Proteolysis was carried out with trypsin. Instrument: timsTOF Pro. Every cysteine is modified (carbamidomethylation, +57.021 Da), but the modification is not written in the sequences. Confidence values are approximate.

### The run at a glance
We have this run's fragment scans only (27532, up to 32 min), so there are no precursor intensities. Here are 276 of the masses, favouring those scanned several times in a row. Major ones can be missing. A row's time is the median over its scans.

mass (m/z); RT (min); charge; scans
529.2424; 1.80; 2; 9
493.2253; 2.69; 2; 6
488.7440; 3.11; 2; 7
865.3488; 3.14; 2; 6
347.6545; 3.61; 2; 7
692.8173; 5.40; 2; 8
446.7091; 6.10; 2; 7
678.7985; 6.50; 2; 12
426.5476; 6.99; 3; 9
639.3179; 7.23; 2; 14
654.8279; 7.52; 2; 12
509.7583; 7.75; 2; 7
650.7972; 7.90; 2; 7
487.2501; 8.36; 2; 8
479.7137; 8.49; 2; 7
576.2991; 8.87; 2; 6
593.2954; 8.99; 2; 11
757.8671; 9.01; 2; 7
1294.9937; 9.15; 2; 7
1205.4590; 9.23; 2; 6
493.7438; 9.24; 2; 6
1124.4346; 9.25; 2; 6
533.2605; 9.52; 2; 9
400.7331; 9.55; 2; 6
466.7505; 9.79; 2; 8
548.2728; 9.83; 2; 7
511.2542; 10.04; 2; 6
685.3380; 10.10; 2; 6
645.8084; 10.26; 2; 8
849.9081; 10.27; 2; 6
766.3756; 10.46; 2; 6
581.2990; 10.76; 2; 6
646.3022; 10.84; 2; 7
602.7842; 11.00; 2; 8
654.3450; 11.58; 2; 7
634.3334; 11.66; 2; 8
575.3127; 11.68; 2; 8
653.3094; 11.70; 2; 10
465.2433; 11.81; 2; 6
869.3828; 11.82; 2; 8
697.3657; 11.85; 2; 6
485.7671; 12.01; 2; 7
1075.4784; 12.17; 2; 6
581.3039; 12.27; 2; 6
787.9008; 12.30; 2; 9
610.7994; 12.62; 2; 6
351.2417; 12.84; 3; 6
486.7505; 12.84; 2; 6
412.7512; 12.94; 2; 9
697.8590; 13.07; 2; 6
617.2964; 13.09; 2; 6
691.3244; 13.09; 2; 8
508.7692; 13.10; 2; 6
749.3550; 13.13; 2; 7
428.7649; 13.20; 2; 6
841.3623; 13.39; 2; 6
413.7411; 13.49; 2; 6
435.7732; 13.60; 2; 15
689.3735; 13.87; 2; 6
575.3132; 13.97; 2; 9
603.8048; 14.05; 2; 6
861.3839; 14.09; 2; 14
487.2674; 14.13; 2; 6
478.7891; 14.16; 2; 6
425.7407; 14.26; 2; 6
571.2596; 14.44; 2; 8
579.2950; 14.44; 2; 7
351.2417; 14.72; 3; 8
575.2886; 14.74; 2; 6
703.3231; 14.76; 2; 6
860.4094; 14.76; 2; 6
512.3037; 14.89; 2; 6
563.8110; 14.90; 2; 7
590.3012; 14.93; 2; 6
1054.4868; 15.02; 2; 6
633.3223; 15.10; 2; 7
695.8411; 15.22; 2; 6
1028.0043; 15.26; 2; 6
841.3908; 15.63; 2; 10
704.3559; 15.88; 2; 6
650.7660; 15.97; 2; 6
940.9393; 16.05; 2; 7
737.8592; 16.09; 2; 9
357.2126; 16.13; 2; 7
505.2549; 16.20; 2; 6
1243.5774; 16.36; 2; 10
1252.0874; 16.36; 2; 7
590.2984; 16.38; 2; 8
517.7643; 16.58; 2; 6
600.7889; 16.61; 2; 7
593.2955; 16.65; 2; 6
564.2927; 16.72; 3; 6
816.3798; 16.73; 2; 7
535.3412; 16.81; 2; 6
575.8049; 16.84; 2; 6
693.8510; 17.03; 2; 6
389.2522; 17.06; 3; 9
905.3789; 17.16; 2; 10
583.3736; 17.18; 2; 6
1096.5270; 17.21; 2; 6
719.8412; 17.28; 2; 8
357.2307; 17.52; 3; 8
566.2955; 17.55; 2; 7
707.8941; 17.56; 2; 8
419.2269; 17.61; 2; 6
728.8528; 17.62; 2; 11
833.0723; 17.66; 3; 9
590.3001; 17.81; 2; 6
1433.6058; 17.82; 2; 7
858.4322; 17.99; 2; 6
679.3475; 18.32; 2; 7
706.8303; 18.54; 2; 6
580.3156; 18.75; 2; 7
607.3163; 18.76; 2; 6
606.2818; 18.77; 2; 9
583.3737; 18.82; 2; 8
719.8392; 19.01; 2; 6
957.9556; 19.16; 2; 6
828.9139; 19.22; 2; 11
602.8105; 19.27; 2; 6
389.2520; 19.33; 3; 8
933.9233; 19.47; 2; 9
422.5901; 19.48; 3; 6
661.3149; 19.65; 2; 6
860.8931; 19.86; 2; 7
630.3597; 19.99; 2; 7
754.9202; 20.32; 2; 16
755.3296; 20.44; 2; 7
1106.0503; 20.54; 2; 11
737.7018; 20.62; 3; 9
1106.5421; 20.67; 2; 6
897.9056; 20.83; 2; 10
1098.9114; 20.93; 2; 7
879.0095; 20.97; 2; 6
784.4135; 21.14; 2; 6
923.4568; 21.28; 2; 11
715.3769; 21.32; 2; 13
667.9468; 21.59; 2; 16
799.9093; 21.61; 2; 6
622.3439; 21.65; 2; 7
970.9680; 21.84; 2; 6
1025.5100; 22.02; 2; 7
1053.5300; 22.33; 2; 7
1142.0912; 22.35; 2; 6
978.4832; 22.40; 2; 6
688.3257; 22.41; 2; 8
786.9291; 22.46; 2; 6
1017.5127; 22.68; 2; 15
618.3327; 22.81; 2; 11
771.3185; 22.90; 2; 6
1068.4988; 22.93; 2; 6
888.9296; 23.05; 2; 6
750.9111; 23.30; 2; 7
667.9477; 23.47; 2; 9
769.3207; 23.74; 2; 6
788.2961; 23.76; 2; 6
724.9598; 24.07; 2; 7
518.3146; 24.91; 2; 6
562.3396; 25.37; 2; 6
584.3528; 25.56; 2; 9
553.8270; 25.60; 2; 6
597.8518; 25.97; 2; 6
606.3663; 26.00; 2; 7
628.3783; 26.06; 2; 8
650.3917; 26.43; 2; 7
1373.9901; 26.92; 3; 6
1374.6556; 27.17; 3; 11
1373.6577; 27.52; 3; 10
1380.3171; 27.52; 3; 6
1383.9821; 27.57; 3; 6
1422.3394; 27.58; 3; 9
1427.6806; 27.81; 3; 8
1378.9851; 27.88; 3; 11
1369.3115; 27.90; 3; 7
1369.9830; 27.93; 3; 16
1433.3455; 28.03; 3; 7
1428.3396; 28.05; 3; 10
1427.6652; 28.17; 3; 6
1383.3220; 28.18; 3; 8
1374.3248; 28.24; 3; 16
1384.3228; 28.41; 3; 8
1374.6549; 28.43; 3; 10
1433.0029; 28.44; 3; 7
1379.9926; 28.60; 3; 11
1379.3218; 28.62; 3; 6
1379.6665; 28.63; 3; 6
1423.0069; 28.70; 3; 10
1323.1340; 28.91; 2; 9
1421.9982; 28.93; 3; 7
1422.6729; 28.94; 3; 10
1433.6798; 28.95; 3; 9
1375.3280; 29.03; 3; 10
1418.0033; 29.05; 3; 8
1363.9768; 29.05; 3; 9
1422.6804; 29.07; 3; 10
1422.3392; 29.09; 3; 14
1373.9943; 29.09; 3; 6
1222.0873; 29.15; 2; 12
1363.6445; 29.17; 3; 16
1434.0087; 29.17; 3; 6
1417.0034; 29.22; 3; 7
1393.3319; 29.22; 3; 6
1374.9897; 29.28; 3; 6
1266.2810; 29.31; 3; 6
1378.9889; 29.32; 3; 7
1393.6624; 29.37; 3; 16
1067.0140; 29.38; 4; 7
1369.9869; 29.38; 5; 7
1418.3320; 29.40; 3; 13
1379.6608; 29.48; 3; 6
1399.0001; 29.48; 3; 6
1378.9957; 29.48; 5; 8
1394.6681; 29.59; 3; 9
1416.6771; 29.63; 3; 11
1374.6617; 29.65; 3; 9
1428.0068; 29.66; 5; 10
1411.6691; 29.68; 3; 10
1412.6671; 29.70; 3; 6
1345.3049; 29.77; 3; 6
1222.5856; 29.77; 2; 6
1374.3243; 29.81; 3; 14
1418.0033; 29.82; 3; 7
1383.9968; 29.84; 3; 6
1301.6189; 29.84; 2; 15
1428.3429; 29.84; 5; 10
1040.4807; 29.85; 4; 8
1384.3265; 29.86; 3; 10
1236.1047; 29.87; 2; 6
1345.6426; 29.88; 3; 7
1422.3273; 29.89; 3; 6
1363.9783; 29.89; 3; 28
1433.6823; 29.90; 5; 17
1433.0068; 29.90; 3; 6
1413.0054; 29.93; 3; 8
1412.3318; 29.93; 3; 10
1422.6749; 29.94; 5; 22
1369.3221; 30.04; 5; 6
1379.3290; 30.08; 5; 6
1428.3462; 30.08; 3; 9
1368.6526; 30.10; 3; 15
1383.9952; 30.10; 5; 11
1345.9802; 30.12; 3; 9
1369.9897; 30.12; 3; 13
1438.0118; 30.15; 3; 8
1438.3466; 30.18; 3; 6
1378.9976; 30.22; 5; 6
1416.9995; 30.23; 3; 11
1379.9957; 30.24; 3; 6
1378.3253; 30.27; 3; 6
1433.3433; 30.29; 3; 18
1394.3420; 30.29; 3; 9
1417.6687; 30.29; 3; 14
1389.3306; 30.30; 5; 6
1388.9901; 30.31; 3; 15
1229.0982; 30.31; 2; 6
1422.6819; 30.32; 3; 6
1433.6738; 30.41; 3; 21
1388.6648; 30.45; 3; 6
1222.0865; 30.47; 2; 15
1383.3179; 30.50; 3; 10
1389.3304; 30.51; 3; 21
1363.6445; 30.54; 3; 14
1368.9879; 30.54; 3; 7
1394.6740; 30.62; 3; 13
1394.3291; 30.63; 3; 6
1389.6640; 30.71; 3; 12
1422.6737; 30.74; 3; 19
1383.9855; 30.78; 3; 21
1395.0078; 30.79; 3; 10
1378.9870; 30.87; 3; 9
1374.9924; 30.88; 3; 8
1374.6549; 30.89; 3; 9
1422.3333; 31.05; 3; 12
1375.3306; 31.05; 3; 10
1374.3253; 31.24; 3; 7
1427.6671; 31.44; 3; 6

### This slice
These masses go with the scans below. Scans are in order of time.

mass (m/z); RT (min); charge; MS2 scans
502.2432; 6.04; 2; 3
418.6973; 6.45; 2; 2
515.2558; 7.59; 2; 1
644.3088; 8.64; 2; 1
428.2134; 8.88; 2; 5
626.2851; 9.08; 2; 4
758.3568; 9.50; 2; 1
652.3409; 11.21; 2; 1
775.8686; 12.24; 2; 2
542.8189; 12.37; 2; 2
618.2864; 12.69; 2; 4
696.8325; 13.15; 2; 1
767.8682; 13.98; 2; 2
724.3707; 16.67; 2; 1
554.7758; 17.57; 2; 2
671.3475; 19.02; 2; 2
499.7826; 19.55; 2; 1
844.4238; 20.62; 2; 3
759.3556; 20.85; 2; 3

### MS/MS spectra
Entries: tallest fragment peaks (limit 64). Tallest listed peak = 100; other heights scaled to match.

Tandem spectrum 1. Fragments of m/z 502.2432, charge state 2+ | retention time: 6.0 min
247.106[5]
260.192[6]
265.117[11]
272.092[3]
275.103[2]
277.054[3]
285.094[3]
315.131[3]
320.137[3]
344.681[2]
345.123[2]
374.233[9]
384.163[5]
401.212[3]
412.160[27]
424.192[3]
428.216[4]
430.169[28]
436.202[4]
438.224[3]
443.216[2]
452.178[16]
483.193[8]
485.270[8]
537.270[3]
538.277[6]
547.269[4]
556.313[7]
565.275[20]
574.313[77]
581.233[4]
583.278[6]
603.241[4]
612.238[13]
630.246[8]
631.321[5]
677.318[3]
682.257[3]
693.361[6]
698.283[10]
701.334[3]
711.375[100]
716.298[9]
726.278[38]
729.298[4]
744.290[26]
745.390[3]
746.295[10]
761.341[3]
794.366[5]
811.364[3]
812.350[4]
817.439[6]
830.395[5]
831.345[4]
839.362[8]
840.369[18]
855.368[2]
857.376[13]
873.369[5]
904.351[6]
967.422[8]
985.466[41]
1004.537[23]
ID: EYHAENLK
Confidence: very high
Peak assignments: y6 at 711.375, y5 at 574.313, b6-H2O at 726.278, b3 at 430.169, b3-H2O at 412.160, b6 at 744.290, b5-H2O at 612.238, b7 at 857.376, a2 at 265.117, y3 at 374.233, a6 at 716.298, b5 at 630.246, b7-H2O at 839.362, y4-H2O at 485.270, b4-H2O at 483.193, y5-H2O at 556.313, y6-H2O at 693.361, y2 at 260.192, b2-H2O at 275.103

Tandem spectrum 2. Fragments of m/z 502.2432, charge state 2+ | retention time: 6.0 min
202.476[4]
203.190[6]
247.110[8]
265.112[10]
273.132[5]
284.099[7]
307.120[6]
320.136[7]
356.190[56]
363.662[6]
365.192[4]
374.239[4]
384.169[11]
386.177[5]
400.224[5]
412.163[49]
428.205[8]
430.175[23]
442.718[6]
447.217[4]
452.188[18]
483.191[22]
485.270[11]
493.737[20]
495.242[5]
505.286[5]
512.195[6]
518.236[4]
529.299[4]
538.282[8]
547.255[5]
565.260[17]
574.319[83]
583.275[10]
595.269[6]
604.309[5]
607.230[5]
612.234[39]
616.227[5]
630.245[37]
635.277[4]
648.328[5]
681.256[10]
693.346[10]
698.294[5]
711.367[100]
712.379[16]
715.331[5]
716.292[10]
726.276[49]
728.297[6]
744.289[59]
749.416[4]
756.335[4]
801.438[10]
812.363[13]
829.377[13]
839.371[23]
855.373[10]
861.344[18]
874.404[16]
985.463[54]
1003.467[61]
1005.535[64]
The same precursor as scan 1 and at about the same time. Shared peaks include that scan's b3, b5, b6, y3, y5 and y6.
ID: EYHAENLK
Confidence: high
Peak assignments: y6 at 711.367, y5 at 574.319, b6 at 744.289, y6++ at 356.190, b6-H2O at 726.276, b3-H2O at 412.163, b5-H2O at 612.234, b5 at 630.245, b3 at 430.175, b7-H2O at 839.371, b4-H2O at 483.191, precursor-NH3++ at 493.737, internal-HAEN at 452.188, y4-H2O at 485.270, a6 at 716.292, a2 at 265.112, y3 at 374.239

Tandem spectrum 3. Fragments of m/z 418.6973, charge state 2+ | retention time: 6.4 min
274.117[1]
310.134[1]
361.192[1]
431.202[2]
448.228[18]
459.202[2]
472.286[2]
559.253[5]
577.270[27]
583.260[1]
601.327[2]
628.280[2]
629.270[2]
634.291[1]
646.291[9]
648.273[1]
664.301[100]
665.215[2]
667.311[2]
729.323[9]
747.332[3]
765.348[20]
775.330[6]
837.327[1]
ID: ATSESWR
Confidence: very high
Peak assignments: y5 at 664.301, y4 at 577.270, y6 at 765.348, y3 at 448.228, y5-H2O at 646.291, y6-H2O at 747.332, y3-NH3 at 431.202, y2 at 361.192, internal-SW at 274.117

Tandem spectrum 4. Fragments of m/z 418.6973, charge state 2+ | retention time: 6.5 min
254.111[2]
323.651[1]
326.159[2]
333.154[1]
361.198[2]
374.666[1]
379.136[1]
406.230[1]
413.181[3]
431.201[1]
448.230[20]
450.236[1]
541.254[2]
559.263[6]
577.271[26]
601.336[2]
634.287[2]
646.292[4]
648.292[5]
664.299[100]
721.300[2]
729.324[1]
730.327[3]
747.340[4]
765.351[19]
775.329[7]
Same precursor as scan 3 and at about the same time. Shared peaks include that scan's y2, y3, y4, y5 and y6.
ID: ATSESWR
Confidence: very high
Peak assignments: y5 at 664.299, y4 at 577.271, y3 at 448.230, y6 at 765.351, y4-H2O at 559.263, y5-H2O at 646.292, y6-H2O at 747.340, y2 at 361.198, y5-H2O++ at 323.651, y3-NH3 at 431.201, y6-NH3++ at 374.666

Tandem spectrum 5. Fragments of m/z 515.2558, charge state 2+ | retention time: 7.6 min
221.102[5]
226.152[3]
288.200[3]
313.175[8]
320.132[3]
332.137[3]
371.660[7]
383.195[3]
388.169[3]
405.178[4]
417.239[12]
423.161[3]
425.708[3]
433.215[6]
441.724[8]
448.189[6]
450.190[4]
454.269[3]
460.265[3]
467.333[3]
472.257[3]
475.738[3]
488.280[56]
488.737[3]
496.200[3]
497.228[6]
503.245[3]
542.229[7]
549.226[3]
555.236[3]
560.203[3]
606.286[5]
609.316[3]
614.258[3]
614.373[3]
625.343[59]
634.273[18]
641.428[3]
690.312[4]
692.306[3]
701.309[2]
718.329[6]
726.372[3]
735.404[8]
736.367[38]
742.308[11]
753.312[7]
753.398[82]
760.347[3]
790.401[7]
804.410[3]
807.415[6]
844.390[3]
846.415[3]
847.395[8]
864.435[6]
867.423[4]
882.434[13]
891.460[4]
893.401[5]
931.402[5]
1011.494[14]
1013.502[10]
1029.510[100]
ID: FEQHAELR
Confidence: very high
Peak assignments: precursor at 1029.510, y6 at 753.398, y5 at 625.343, y4 at 488.280, y6-NH3 at 736.367, y7 at 882.434, y3 at 417.239, b6 at 742.308, y6-H2O at 735.404, y7++ at 441.724, y5++ at 313.175, b4 at 542.229, b6++ at 371.660, y7-NH3++ at 433.215, y7-H2O at 864.435, b3 at 405.178, y2 at 288.200

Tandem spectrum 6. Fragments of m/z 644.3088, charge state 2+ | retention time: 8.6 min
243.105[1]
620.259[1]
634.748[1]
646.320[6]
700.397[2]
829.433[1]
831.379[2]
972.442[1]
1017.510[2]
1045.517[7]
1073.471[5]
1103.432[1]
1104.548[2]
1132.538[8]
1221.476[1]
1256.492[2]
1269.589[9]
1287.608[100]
ID: TITIRDESESH
Confidence: very high
Peak assignments: precursor at 1287.608, b10 at 1132.538, b9 at 1045.517, y9 at 1073.471, a10 at 1104.548, a9 at 1017.510, b6 at 700.397, b7 at 829.433, y2 at 243.105, y8 at 972.442

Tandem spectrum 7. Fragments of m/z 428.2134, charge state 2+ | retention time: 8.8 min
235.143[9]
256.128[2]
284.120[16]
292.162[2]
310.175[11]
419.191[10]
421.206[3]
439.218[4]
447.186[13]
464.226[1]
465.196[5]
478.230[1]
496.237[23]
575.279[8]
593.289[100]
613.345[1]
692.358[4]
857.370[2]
ID: YVPGEYK
Confidence: very high
Peak assignments: y5 at 593.289, y4 at 496.237, internal-PGEY at 447.186, y2 at 310.175, a2 at 235.143, y5-H2O at 575.279, y6 at 692.358, y3 at 439.218, y3-H2O at 421.206, y2-H2O at 292.162, y4-H2O at 478.230

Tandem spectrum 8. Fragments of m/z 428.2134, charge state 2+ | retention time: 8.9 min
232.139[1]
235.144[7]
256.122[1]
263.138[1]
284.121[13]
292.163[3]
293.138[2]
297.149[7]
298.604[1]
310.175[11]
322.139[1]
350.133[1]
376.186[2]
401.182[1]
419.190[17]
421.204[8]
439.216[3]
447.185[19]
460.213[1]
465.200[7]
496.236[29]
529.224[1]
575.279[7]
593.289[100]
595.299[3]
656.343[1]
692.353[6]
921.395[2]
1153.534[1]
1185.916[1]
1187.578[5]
Same precursor as scan 7 and at about the same time. The peaks in common include that scan's y2, y3, y4, y5 and y6.
ID: YVPGEYK
Confidence: very high
Peak assignments: y5 at 593.289, y4 at 496.236, internal-PGEY at 447.185, internal-PGE at 284.121, y2 at 310.175, y3-H2O at 421.204, a2 at 235.144, y5-H2O at 575.279, y5++ at 297.149, y6 at 692.353, y2-H2O at 292.163, y3 at 439.216, internal-GEY at 350.133, b2 at 263.138

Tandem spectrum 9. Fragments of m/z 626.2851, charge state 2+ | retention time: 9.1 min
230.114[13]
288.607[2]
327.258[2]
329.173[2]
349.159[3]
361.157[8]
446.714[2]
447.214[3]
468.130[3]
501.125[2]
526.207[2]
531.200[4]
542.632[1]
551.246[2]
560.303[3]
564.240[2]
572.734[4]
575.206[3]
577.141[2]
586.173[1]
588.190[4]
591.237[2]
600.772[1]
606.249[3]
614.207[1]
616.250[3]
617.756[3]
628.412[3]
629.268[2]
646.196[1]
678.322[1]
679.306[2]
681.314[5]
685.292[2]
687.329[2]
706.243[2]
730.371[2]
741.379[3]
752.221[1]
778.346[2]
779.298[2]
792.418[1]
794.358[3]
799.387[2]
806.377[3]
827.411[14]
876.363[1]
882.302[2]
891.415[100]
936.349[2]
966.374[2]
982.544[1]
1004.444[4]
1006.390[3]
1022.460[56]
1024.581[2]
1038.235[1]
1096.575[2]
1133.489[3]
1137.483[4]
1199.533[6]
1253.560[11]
ID: TQMPSM[+15.9949]NEAVK
Confidence: very high
Peak assignments: y8 at 891.415, y9 at 1022.460, b2 at 230.114, b3 at 361.157, y9-H2O at 1004.444, b9 at 1006.390, y5 at 560.303, y10-NH3 at 1133.489, y7 at 794.358, y7-CH4SO at 730.371

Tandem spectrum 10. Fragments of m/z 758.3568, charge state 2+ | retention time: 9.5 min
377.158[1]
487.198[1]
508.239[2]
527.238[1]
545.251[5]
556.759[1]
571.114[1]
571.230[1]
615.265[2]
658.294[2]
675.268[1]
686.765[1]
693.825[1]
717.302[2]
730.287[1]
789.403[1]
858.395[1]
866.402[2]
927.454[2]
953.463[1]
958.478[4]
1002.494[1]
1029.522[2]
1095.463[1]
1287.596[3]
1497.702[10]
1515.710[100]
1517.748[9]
ID: Q[+0.9840]VEEAGDKLPADDK
Confidence: high
Peak assignments: precursor at 1515.710, y5 at 545.251, y9 at 958.478, y12 at 1287.596, y10 at 1029.522, b6 at 615.265, b7 at 730.287, b4 at 487.198, b9-H2O at 953.463, b8 at 858.395, y5-H2O at 527.238

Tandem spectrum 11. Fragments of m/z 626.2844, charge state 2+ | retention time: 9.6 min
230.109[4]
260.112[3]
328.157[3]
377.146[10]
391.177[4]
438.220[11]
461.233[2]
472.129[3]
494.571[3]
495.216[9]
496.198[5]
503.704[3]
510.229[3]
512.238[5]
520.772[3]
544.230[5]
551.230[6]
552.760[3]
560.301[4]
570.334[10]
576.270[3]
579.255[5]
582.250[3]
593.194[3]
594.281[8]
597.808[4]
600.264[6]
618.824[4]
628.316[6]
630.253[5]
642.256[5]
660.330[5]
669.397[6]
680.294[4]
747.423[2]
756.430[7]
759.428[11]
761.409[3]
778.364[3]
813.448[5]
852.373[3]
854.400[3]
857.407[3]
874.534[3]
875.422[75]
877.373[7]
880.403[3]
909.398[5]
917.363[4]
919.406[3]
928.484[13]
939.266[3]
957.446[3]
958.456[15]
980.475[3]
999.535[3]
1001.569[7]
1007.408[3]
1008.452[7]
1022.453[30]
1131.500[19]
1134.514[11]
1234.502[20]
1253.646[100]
The same precursor as scan 9. A modification may sit on another residue here, which would move the fragments between the two sites. Recurring here: scan 9's b2, y5 and y9.
ID: TQM[+15.9949]PSMNEAVK
Confidence: high
Peak assignments: y8 at 875.422, y9 at 1022.453, y9-CH4SO at 958.456, y8++ at 438.220, b3 at 377.146, precursor-CH4SO++ at 594.281, internal-PSMNEA at 630.253, b2 at 230.109, y5 at 560.301, y7 at 778.364, y8-H2O at 857.407

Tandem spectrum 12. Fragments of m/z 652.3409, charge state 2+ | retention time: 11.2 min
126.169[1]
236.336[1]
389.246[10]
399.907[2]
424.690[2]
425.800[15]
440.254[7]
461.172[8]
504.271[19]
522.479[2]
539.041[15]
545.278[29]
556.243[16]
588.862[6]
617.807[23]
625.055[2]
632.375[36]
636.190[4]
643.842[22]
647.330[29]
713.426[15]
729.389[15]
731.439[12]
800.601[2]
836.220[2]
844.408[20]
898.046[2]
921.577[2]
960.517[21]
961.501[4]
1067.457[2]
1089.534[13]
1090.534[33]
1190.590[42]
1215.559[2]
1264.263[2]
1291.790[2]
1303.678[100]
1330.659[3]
ID: LTEDNVKDTLR
Confidence: very high
Peak assignments: precursor at 1303.678, y10 at 1190.590, y5 at 632.375, y9++ at 545.278, precursor-NH3++ at 643.842, y8 at 960.517, y4 at 504.271, y6-H2O at 713.426, y9 at 1089.534, y6 at 731.439, y3 at 389.246

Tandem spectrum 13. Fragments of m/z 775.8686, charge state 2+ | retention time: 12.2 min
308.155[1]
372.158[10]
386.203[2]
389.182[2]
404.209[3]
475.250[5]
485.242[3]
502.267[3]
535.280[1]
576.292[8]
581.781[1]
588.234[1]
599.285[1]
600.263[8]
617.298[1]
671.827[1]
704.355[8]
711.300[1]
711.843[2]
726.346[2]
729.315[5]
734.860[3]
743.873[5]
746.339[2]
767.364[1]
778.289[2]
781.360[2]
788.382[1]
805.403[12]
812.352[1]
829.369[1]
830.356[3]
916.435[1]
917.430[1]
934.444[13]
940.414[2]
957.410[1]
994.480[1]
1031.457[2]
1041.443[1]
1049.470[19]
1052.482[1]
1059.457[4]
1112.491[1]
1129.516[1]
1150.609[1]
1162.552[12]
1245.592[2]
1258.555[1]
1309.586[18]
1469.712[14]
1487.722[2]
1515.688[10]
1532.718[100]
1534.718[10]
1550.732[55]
ID: QLM[+15.9949]LDETQTAEQK
Confidence: very high
Peak assignments: precursor at 1550.732, y9 at 1049.470, y11 at 1309.586, y8 at 934.444, y10 at 1162.552, y7 at 805.403, b3-NH3 at 372.158, y6 at 704.355, y5 at 576.292, b5-NH3 at 600.263, precursor-CH4SO++ at 743.873, y4 at 475.250, b6-NH3 at 729.315, b9-NH3 at 1059.457, b4-NH3 at 485.242, y3 at 404.209, b4 at 502.267, b7-NH3 at 830.356, y12++ at 711.843, y3-H2O at 386.203, y11-CH4SO at 1245.592, y9-H2O at 1031.457, b3 at 389.182, b6 at 746.339, b7-H2O at 829.369, b5 at 617.298, b10-H2O at 1129.516, y10++ at 581.781, precursor-NH3++ at 767.364, b5-H2O at 599.285, y7-NH3 at 788.382, b11-H2O at 1258.555, y8-H2O at 916.435

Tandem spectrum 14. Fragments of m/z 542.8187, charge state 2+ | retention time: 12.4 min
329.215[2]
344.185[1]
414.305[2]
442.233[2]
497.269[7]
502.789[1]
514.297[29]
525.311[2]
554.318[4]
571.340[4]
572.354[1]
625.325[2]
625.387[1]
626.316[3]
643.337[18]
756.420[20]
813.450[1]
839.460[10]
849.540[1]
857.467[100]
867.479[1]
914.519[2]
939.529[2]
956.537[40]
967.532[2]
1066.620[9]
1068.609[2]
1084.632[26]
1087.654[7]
ID: KVTLEPLER
Confidence: very high
Peak assignments: y7 at 857.467, y8 at 956.537, y4 at 514.297, precursor at 1084.632, y6 at 756.420, y5 at 643.337, y7-H2O at 839.460, y4-NH3 at 497.269, b5-NH3 at 554.318, b5 at 571.340, y5-NH3 at 626.316, y5-H2O at 625.325, b3 at 329.215

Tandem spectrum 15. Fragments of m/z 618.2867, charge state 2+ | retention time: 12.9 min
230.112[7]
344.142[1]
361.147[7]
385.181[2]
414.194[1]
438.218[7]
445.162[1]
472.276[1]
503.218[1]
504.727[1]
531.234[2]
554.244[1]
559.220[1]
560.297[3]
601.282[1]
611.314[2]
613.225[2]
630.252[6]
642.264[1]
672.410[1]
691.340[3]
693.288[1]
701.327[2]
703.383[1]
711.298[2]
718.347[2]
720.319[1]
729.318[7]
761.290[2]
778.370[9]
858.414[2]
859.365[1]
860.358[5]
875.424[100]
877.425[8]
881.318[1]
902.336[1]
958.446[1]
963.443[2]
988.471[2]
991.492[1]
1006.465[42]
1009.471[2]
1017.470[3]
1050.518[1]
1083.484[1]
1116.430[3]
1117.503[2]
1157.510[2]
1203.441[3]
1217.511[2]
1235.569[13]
Against scan 11, the neutral mass is about 16.00 Da lighter. The peaks in common include that scan's b2, y5, y7, y8 and y8++. Moved by the same mass: that scan's b3 to 361.147, y9 to 1006.465.
ID: TQMPSMNEAVK
Confidence: very high
Peak assignments: y8 at 875.424, y9 at 1006.465, precursor at 1235.569, y7 at 778.370, y8++ at 438.218, b2 at 230.112, b3 at 361.147, internal-PSMNEA at 630.252, y5 at 560.297, y6 at 691.340, y10-NH3 at 1117.503, internal-NEAV at 414.194, b8-NH3 at 902.336

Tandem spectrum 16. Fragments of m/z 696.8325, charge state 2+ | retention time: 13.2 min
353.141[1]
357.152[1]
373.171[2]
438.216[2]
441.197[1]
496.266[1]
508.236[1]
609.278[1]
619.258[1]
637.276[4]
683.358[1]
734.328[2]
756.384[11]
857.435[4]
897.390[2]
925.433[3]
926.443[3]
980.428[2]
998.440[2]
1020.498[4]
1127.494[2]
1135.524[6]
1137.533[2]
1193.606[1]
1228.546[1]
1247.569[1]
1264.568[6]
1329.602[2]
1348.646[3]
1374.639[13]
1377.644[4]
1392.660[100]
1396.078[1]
ID: KEDYTPYTFTK
Confidence: very high
Peak assignments: precursor at 1392.660, y6 at 756.384, y9 at 1135.524, y10 at 1264.568, y7 at 857.435, b5 at 637.276, y8 at 1020.498, b8-H2O at 980.428, b8 at 998.440, b3 at 373.171, b9-H2O at 1127.494, b7 at 897.390, b6 at 734.328, b5-H2O at 619.258, b10-H2O at 1228.546, y4 at 496.266

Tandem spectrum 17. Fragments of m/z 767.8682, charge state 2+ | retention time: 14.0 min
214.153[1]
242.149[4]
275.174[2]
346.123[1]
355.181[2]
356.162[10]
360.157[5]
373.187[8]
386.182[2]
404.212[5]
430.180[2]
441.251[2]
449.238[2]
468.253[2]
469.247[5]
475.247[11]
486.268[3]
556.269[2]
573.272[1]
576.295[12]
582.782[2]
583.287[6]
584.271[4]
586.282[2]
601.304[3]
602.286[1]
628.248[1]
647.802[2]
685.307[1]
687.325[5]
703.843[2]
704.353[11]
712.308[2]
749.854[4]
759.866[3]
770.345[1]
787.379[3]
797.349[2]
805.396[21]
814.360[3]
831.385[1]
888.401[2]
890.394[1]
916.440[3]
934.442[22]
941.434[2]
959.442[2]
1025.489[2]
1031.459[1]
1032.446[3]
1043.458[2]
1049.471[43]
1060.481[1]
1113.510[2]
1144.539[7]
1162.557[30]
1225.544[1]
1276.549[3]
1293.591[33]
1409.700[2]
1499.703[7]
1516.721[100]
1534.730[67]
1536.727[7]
Against scan 13, the neutral mass is about 16.00 Da lighter. Shared peaks include that scan's y3, y4, y5, y6, y7, y8, y9 and y10. Moved by the same mass, divided by the ion's charge: that scan's b3 to 373.187, b4 to 486.268, b5 to 601.304, y11 to 1293.591, y12++ to 703.843.
ID: QLMLDETQTAEQK
Confidence: very high
Peak assignments: precursor at 1534.730, y9 at 1049.471, y11 at 1293.591, y10 at 1162.557, y8 at 934.442, y7 at 805.396, y5 at 576.295, y6 at 704.353, y4 at 475.247, b3-NH3 at 356.162, b3 at 373.187, y10-H2O at 1144.539, b5-H2O at 583.287, b4-NH3 at 469.247, y3 at 404.212, y6-NH3 at 687.325, internal-MLD at 360.157, b2 at 242.149, b5-NH3 at 584.271, y9-NH3 at 1032.446, y11-NH3 at 1276.549, y8-H2O at 916.440, b4 at 486.268, b7-NH3 at 814.360, b5 at 601.304, y7-H2O at 787.379, y12++ at 703.843, b8-H2O at 941.434, y2 at 275.174, b3-H2O at 355.181, b9-NH3 at 1043.458, b10-H2O at 1113.510, b8 at 959.442, b4-H2O at 468.253, y10-NH3++ at 573.272, b9 at 1060.481, a2 at 214.153, y9-H2O at 1031.459, b7 at 831.385, internal-DET at 346.123

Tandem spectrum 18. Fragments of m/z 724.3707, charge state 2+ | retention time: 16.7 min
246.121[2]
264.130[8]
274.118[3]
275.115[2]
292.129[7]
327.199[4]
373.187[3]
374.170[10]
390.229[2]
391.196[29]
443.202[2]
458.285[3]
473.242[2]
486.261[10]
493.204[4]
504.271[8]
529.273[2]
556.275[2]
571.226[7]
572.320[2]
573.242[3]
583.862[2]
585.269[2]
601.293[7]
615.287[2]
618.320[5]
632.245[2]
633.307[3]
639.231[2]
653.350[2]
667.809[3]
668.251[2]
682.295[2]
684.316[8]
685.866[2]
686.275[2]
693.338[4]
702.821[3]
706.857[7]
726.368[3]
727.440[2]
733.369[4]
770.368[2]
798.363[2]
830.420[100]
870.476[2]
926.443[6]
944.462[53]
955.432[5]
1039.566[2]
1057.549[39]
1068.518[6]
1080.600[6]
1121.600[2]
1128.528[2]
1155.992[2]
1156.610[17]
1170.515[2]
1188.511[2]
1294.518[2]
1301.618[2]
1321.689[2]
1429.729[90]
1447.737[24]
ID: QYVLNPTQDELK
Confidence: very high
Peak assignments: y7 at 830.420, y8 at 944.462, y9 at 1057.549, b3 at 391.196, precursor at 1447.737, y10 at 1156.610, b3-NH3 at 374.170, y4-H2O at 486.261, y4 at 504.271, a2 at 264.130, internal-PTQDEL at 684.316, b2 at 292.129, b5-NH3 at 601.293, y8-H2O at 926.443, b5 at 618.320, y6 at 733.369, internal-VLN at 327.199, b2-H2O at 274.118, b3-H2O at 373.187, y9++ at 529.273, y5-NH3 at 615.287, b11 at 1301.618, b10-H2O at 1170.515

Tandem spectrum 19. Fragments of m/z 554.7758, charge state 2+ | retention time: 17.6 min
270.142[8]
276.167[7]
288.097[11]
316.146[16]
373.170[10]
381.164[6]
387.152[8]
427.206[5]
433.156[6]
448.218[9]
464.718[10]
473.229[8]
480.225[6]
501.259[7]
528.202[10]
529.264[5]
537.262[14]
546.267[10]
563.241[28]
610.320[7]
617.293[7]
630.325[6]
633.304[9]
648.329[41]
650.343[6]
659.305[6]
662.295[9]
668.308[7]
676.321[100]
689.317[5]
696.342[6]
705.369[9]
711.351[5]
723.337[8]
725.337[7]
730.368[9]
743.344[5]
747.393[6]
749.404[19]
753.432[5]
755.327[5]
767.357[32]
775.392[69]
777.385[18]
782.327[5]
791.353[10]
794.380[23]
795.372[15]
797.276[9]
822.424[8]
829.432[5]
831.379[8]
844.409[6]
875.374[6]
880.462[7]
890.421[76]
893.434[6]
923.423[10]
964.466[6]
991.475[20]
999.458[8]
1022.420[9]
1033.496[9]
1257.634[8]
ID: FKGDDIVDTV
Confidence: very high
Peak assignments: b6 at 676.321, b8 at 890.421, b7 at 775.392, a6 at 648.329, b5 at 563.241, b9 at 991.475, y3-H2O at 316.146, precursor-NH3++ at 546.267, b4 at 448.218, b2 at 276.167, a7 at 747.393, b6-NH3 at 659.305

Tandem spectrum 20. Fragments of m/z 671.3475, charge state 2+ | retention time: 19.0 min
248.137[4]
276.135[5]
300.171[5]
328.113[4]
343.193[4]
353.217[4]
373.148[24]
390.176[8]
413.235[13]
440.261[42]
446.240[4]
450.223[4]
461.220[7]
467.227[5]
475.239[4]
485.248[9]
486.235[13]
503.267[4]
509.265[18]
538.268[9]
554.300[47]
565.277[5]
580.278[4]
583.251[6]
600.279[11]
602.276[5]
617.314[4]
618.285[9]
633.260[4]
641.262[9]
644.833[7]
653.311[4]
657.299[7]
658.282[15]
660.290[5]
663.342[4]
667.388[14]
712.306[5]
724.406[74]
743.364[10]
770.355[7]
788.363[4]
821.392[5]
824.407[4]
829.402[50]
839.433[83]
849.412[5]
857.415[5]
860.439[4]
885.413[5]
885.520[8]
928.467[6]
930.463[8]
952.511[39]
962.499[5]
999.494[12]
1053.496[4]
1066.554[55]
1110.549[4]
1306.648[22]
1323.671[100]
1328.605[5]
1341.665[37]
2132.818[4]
ID: QFNLDGINPAPR
Confidence: very high
Peak assignments: y8 at 839.433, y7 at 724.406, y10 at 1066.554, y5 at 554.300, y4 at 440.261, y9 at 952.511, b3-NH3 at 373.148, b6-NH3 at 658.282, y6 at 667.388, b4-NH3 at 486.235, b9 at 999.494, b5-H2O at 600.279, b4-H2O at 485.248, b5 at 618.285, b3 at 390.176, b6-H2O at 657.299, b8-NH3 at 885.413, b2 at 276.135, b10-NH3 at 1053.496, b4 at 503.267, a2 at 248.137

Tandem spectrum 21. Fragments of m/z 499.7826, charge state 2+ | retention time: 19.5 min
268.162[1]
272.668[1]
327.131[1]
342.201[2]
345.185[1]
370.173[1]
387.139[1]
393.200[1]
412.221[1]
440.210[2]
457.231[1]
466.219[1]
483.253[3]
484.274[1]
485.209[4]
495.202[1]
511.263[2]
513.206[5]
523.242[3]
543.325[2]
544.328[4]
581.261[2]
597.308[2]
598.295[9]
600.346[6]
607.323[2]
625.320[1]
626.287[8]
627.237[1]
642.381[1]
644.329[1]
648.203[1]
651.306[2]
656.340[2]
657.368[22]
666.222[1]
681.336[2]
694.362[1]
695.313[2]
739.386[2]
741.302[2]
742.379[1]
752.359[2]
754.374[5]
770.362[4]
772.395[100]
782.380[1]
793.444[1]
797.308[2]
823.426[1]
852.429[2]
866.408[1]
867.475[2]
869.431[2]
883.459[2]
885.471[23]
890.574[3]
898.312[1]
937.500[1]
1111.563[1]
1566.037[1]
ID: LIDGGPWLK
Confidence: very high
Peak assignments: y7 at 772.395, y8 at 885.471, y6 at 657.368, y5 at 600.346, y8-H2O at 867.475, b3 at 342.201, y4 at 543.325

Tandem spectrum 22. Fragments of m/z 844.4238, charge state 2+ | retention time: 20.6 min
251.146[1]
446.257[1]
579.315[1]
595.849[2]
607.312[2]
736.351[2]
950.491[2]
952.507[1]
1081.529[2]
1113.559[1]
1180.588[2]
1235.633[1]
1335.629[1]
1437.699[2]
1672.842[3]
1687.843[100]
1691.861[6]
ID: HIEQVETLYEELGK
Confidence: high
Peak assignments: precursor at 1687.843, y9 at 1081.529, b5 at 607.312, y10 at 1180.588, b6 at 736.351, b8 at 950.491, y12 at 1437.699, b9 at 1113.559, b2 at 251.146, y4 at 446.257, a5 at 579.315, y8 at 952.507

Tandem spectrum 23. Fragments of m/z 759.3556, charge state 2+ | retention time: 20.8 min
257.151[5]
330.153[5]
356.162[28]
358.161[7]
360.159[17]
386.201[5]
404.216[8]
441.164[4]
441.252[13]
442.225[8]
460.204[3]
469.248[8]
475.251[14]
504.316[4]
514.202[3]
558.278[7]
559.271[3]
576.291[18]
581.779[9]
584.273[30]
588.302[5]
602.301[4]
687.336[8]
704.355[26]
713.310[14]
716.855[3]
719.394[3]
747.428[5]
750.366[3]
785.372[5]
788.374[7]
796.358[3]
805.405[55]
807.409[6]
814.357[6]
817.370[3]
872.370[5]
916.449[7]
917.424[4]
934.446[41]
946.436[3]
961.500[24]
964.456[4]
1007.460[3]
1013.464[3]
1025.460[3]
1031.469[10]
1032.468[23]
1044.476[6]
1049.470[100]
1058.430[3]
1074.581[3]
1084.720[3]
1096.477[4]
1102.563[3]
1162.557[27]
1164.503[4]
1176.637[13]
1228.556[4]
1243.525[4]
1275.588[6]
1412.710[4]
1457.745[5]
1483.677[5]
Relative to scan 17, the neutral mass is about 17.03 Da lighter. Shared peaks include that scan's y3, y4, y5, y6, y7, y8, y9 and y10. Moved by the same mass: scan 17's b3 to 356.162, b4 to 469.248, b5 to 584.273, b7 to 814.357.
ID: [-17.0265]-QLMLDETQTAEQK
Confidence: very high
Peak assignments: y9 at 1049.470, y7 at 805.405, y8 at 934.446, b5 at 584.273, b3 at 356.162, y10 at 1162.557, y6 at 704.355, y5 at 576.291, internal-MLD at 360.159, b6 at 713.310, y4 at 475.251, a4 at 441.252, y9-H2O at 1031.469, y10++ at 581.779, y3 at 404.216, y6-NH3 at 687.336, b4 at 469.248, y7-NH3 at 788.374, internal-LDE at 358.161, y5-H2O at 558.278, y8-H2O at 916.449, b7 at 814.357, y11-H2O at 1275.588, y3-H2O at 386.201, b10-H2O at 1096.477, y8-NH3 at 917.424, b9-H2O at 1025.460, y5-NH3 at 559.271, precursor-H2O++ at 750.366, b7-H2O at 796.358, internal-ETQT at 460.204

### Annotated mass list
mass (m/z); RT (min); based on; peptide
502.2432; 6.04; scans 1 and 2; EYHAENLK
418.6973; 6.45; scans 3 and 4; ATSESWR
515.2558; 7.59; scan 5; FEQHAELR
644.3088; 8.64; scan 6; TITIRDESESH
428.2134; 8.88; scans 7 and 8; YVPGEYK
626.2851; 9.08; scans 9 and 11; TQMPSM[+15.9949]NEAVK
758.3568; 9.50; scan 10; Q[+0.9840]VEEAGDKLPADDK
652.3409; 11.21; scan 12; LTEDNVKDTLR
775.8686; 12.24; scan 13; QLM[+15.9949]LDETQTAEQK
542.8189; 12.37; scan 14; KVTLEPLER
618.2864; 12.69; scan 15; TQMPSMNEAVK
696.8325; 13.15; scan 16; KEDYTPYTFTK
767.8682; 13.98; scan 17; QLMLDETQTAEQK
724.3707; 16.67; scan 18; QYVLNPTQDELK
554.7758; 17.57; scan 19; FKGDDIVDTV
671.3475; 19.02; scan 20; QFNLDGINPAPR
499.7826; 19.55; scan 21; LIDGGPWLK
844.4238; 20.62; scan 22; HIEQVETLYEELGK
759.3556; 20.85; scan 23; [-17.0265]-QLMLDETQTAEQK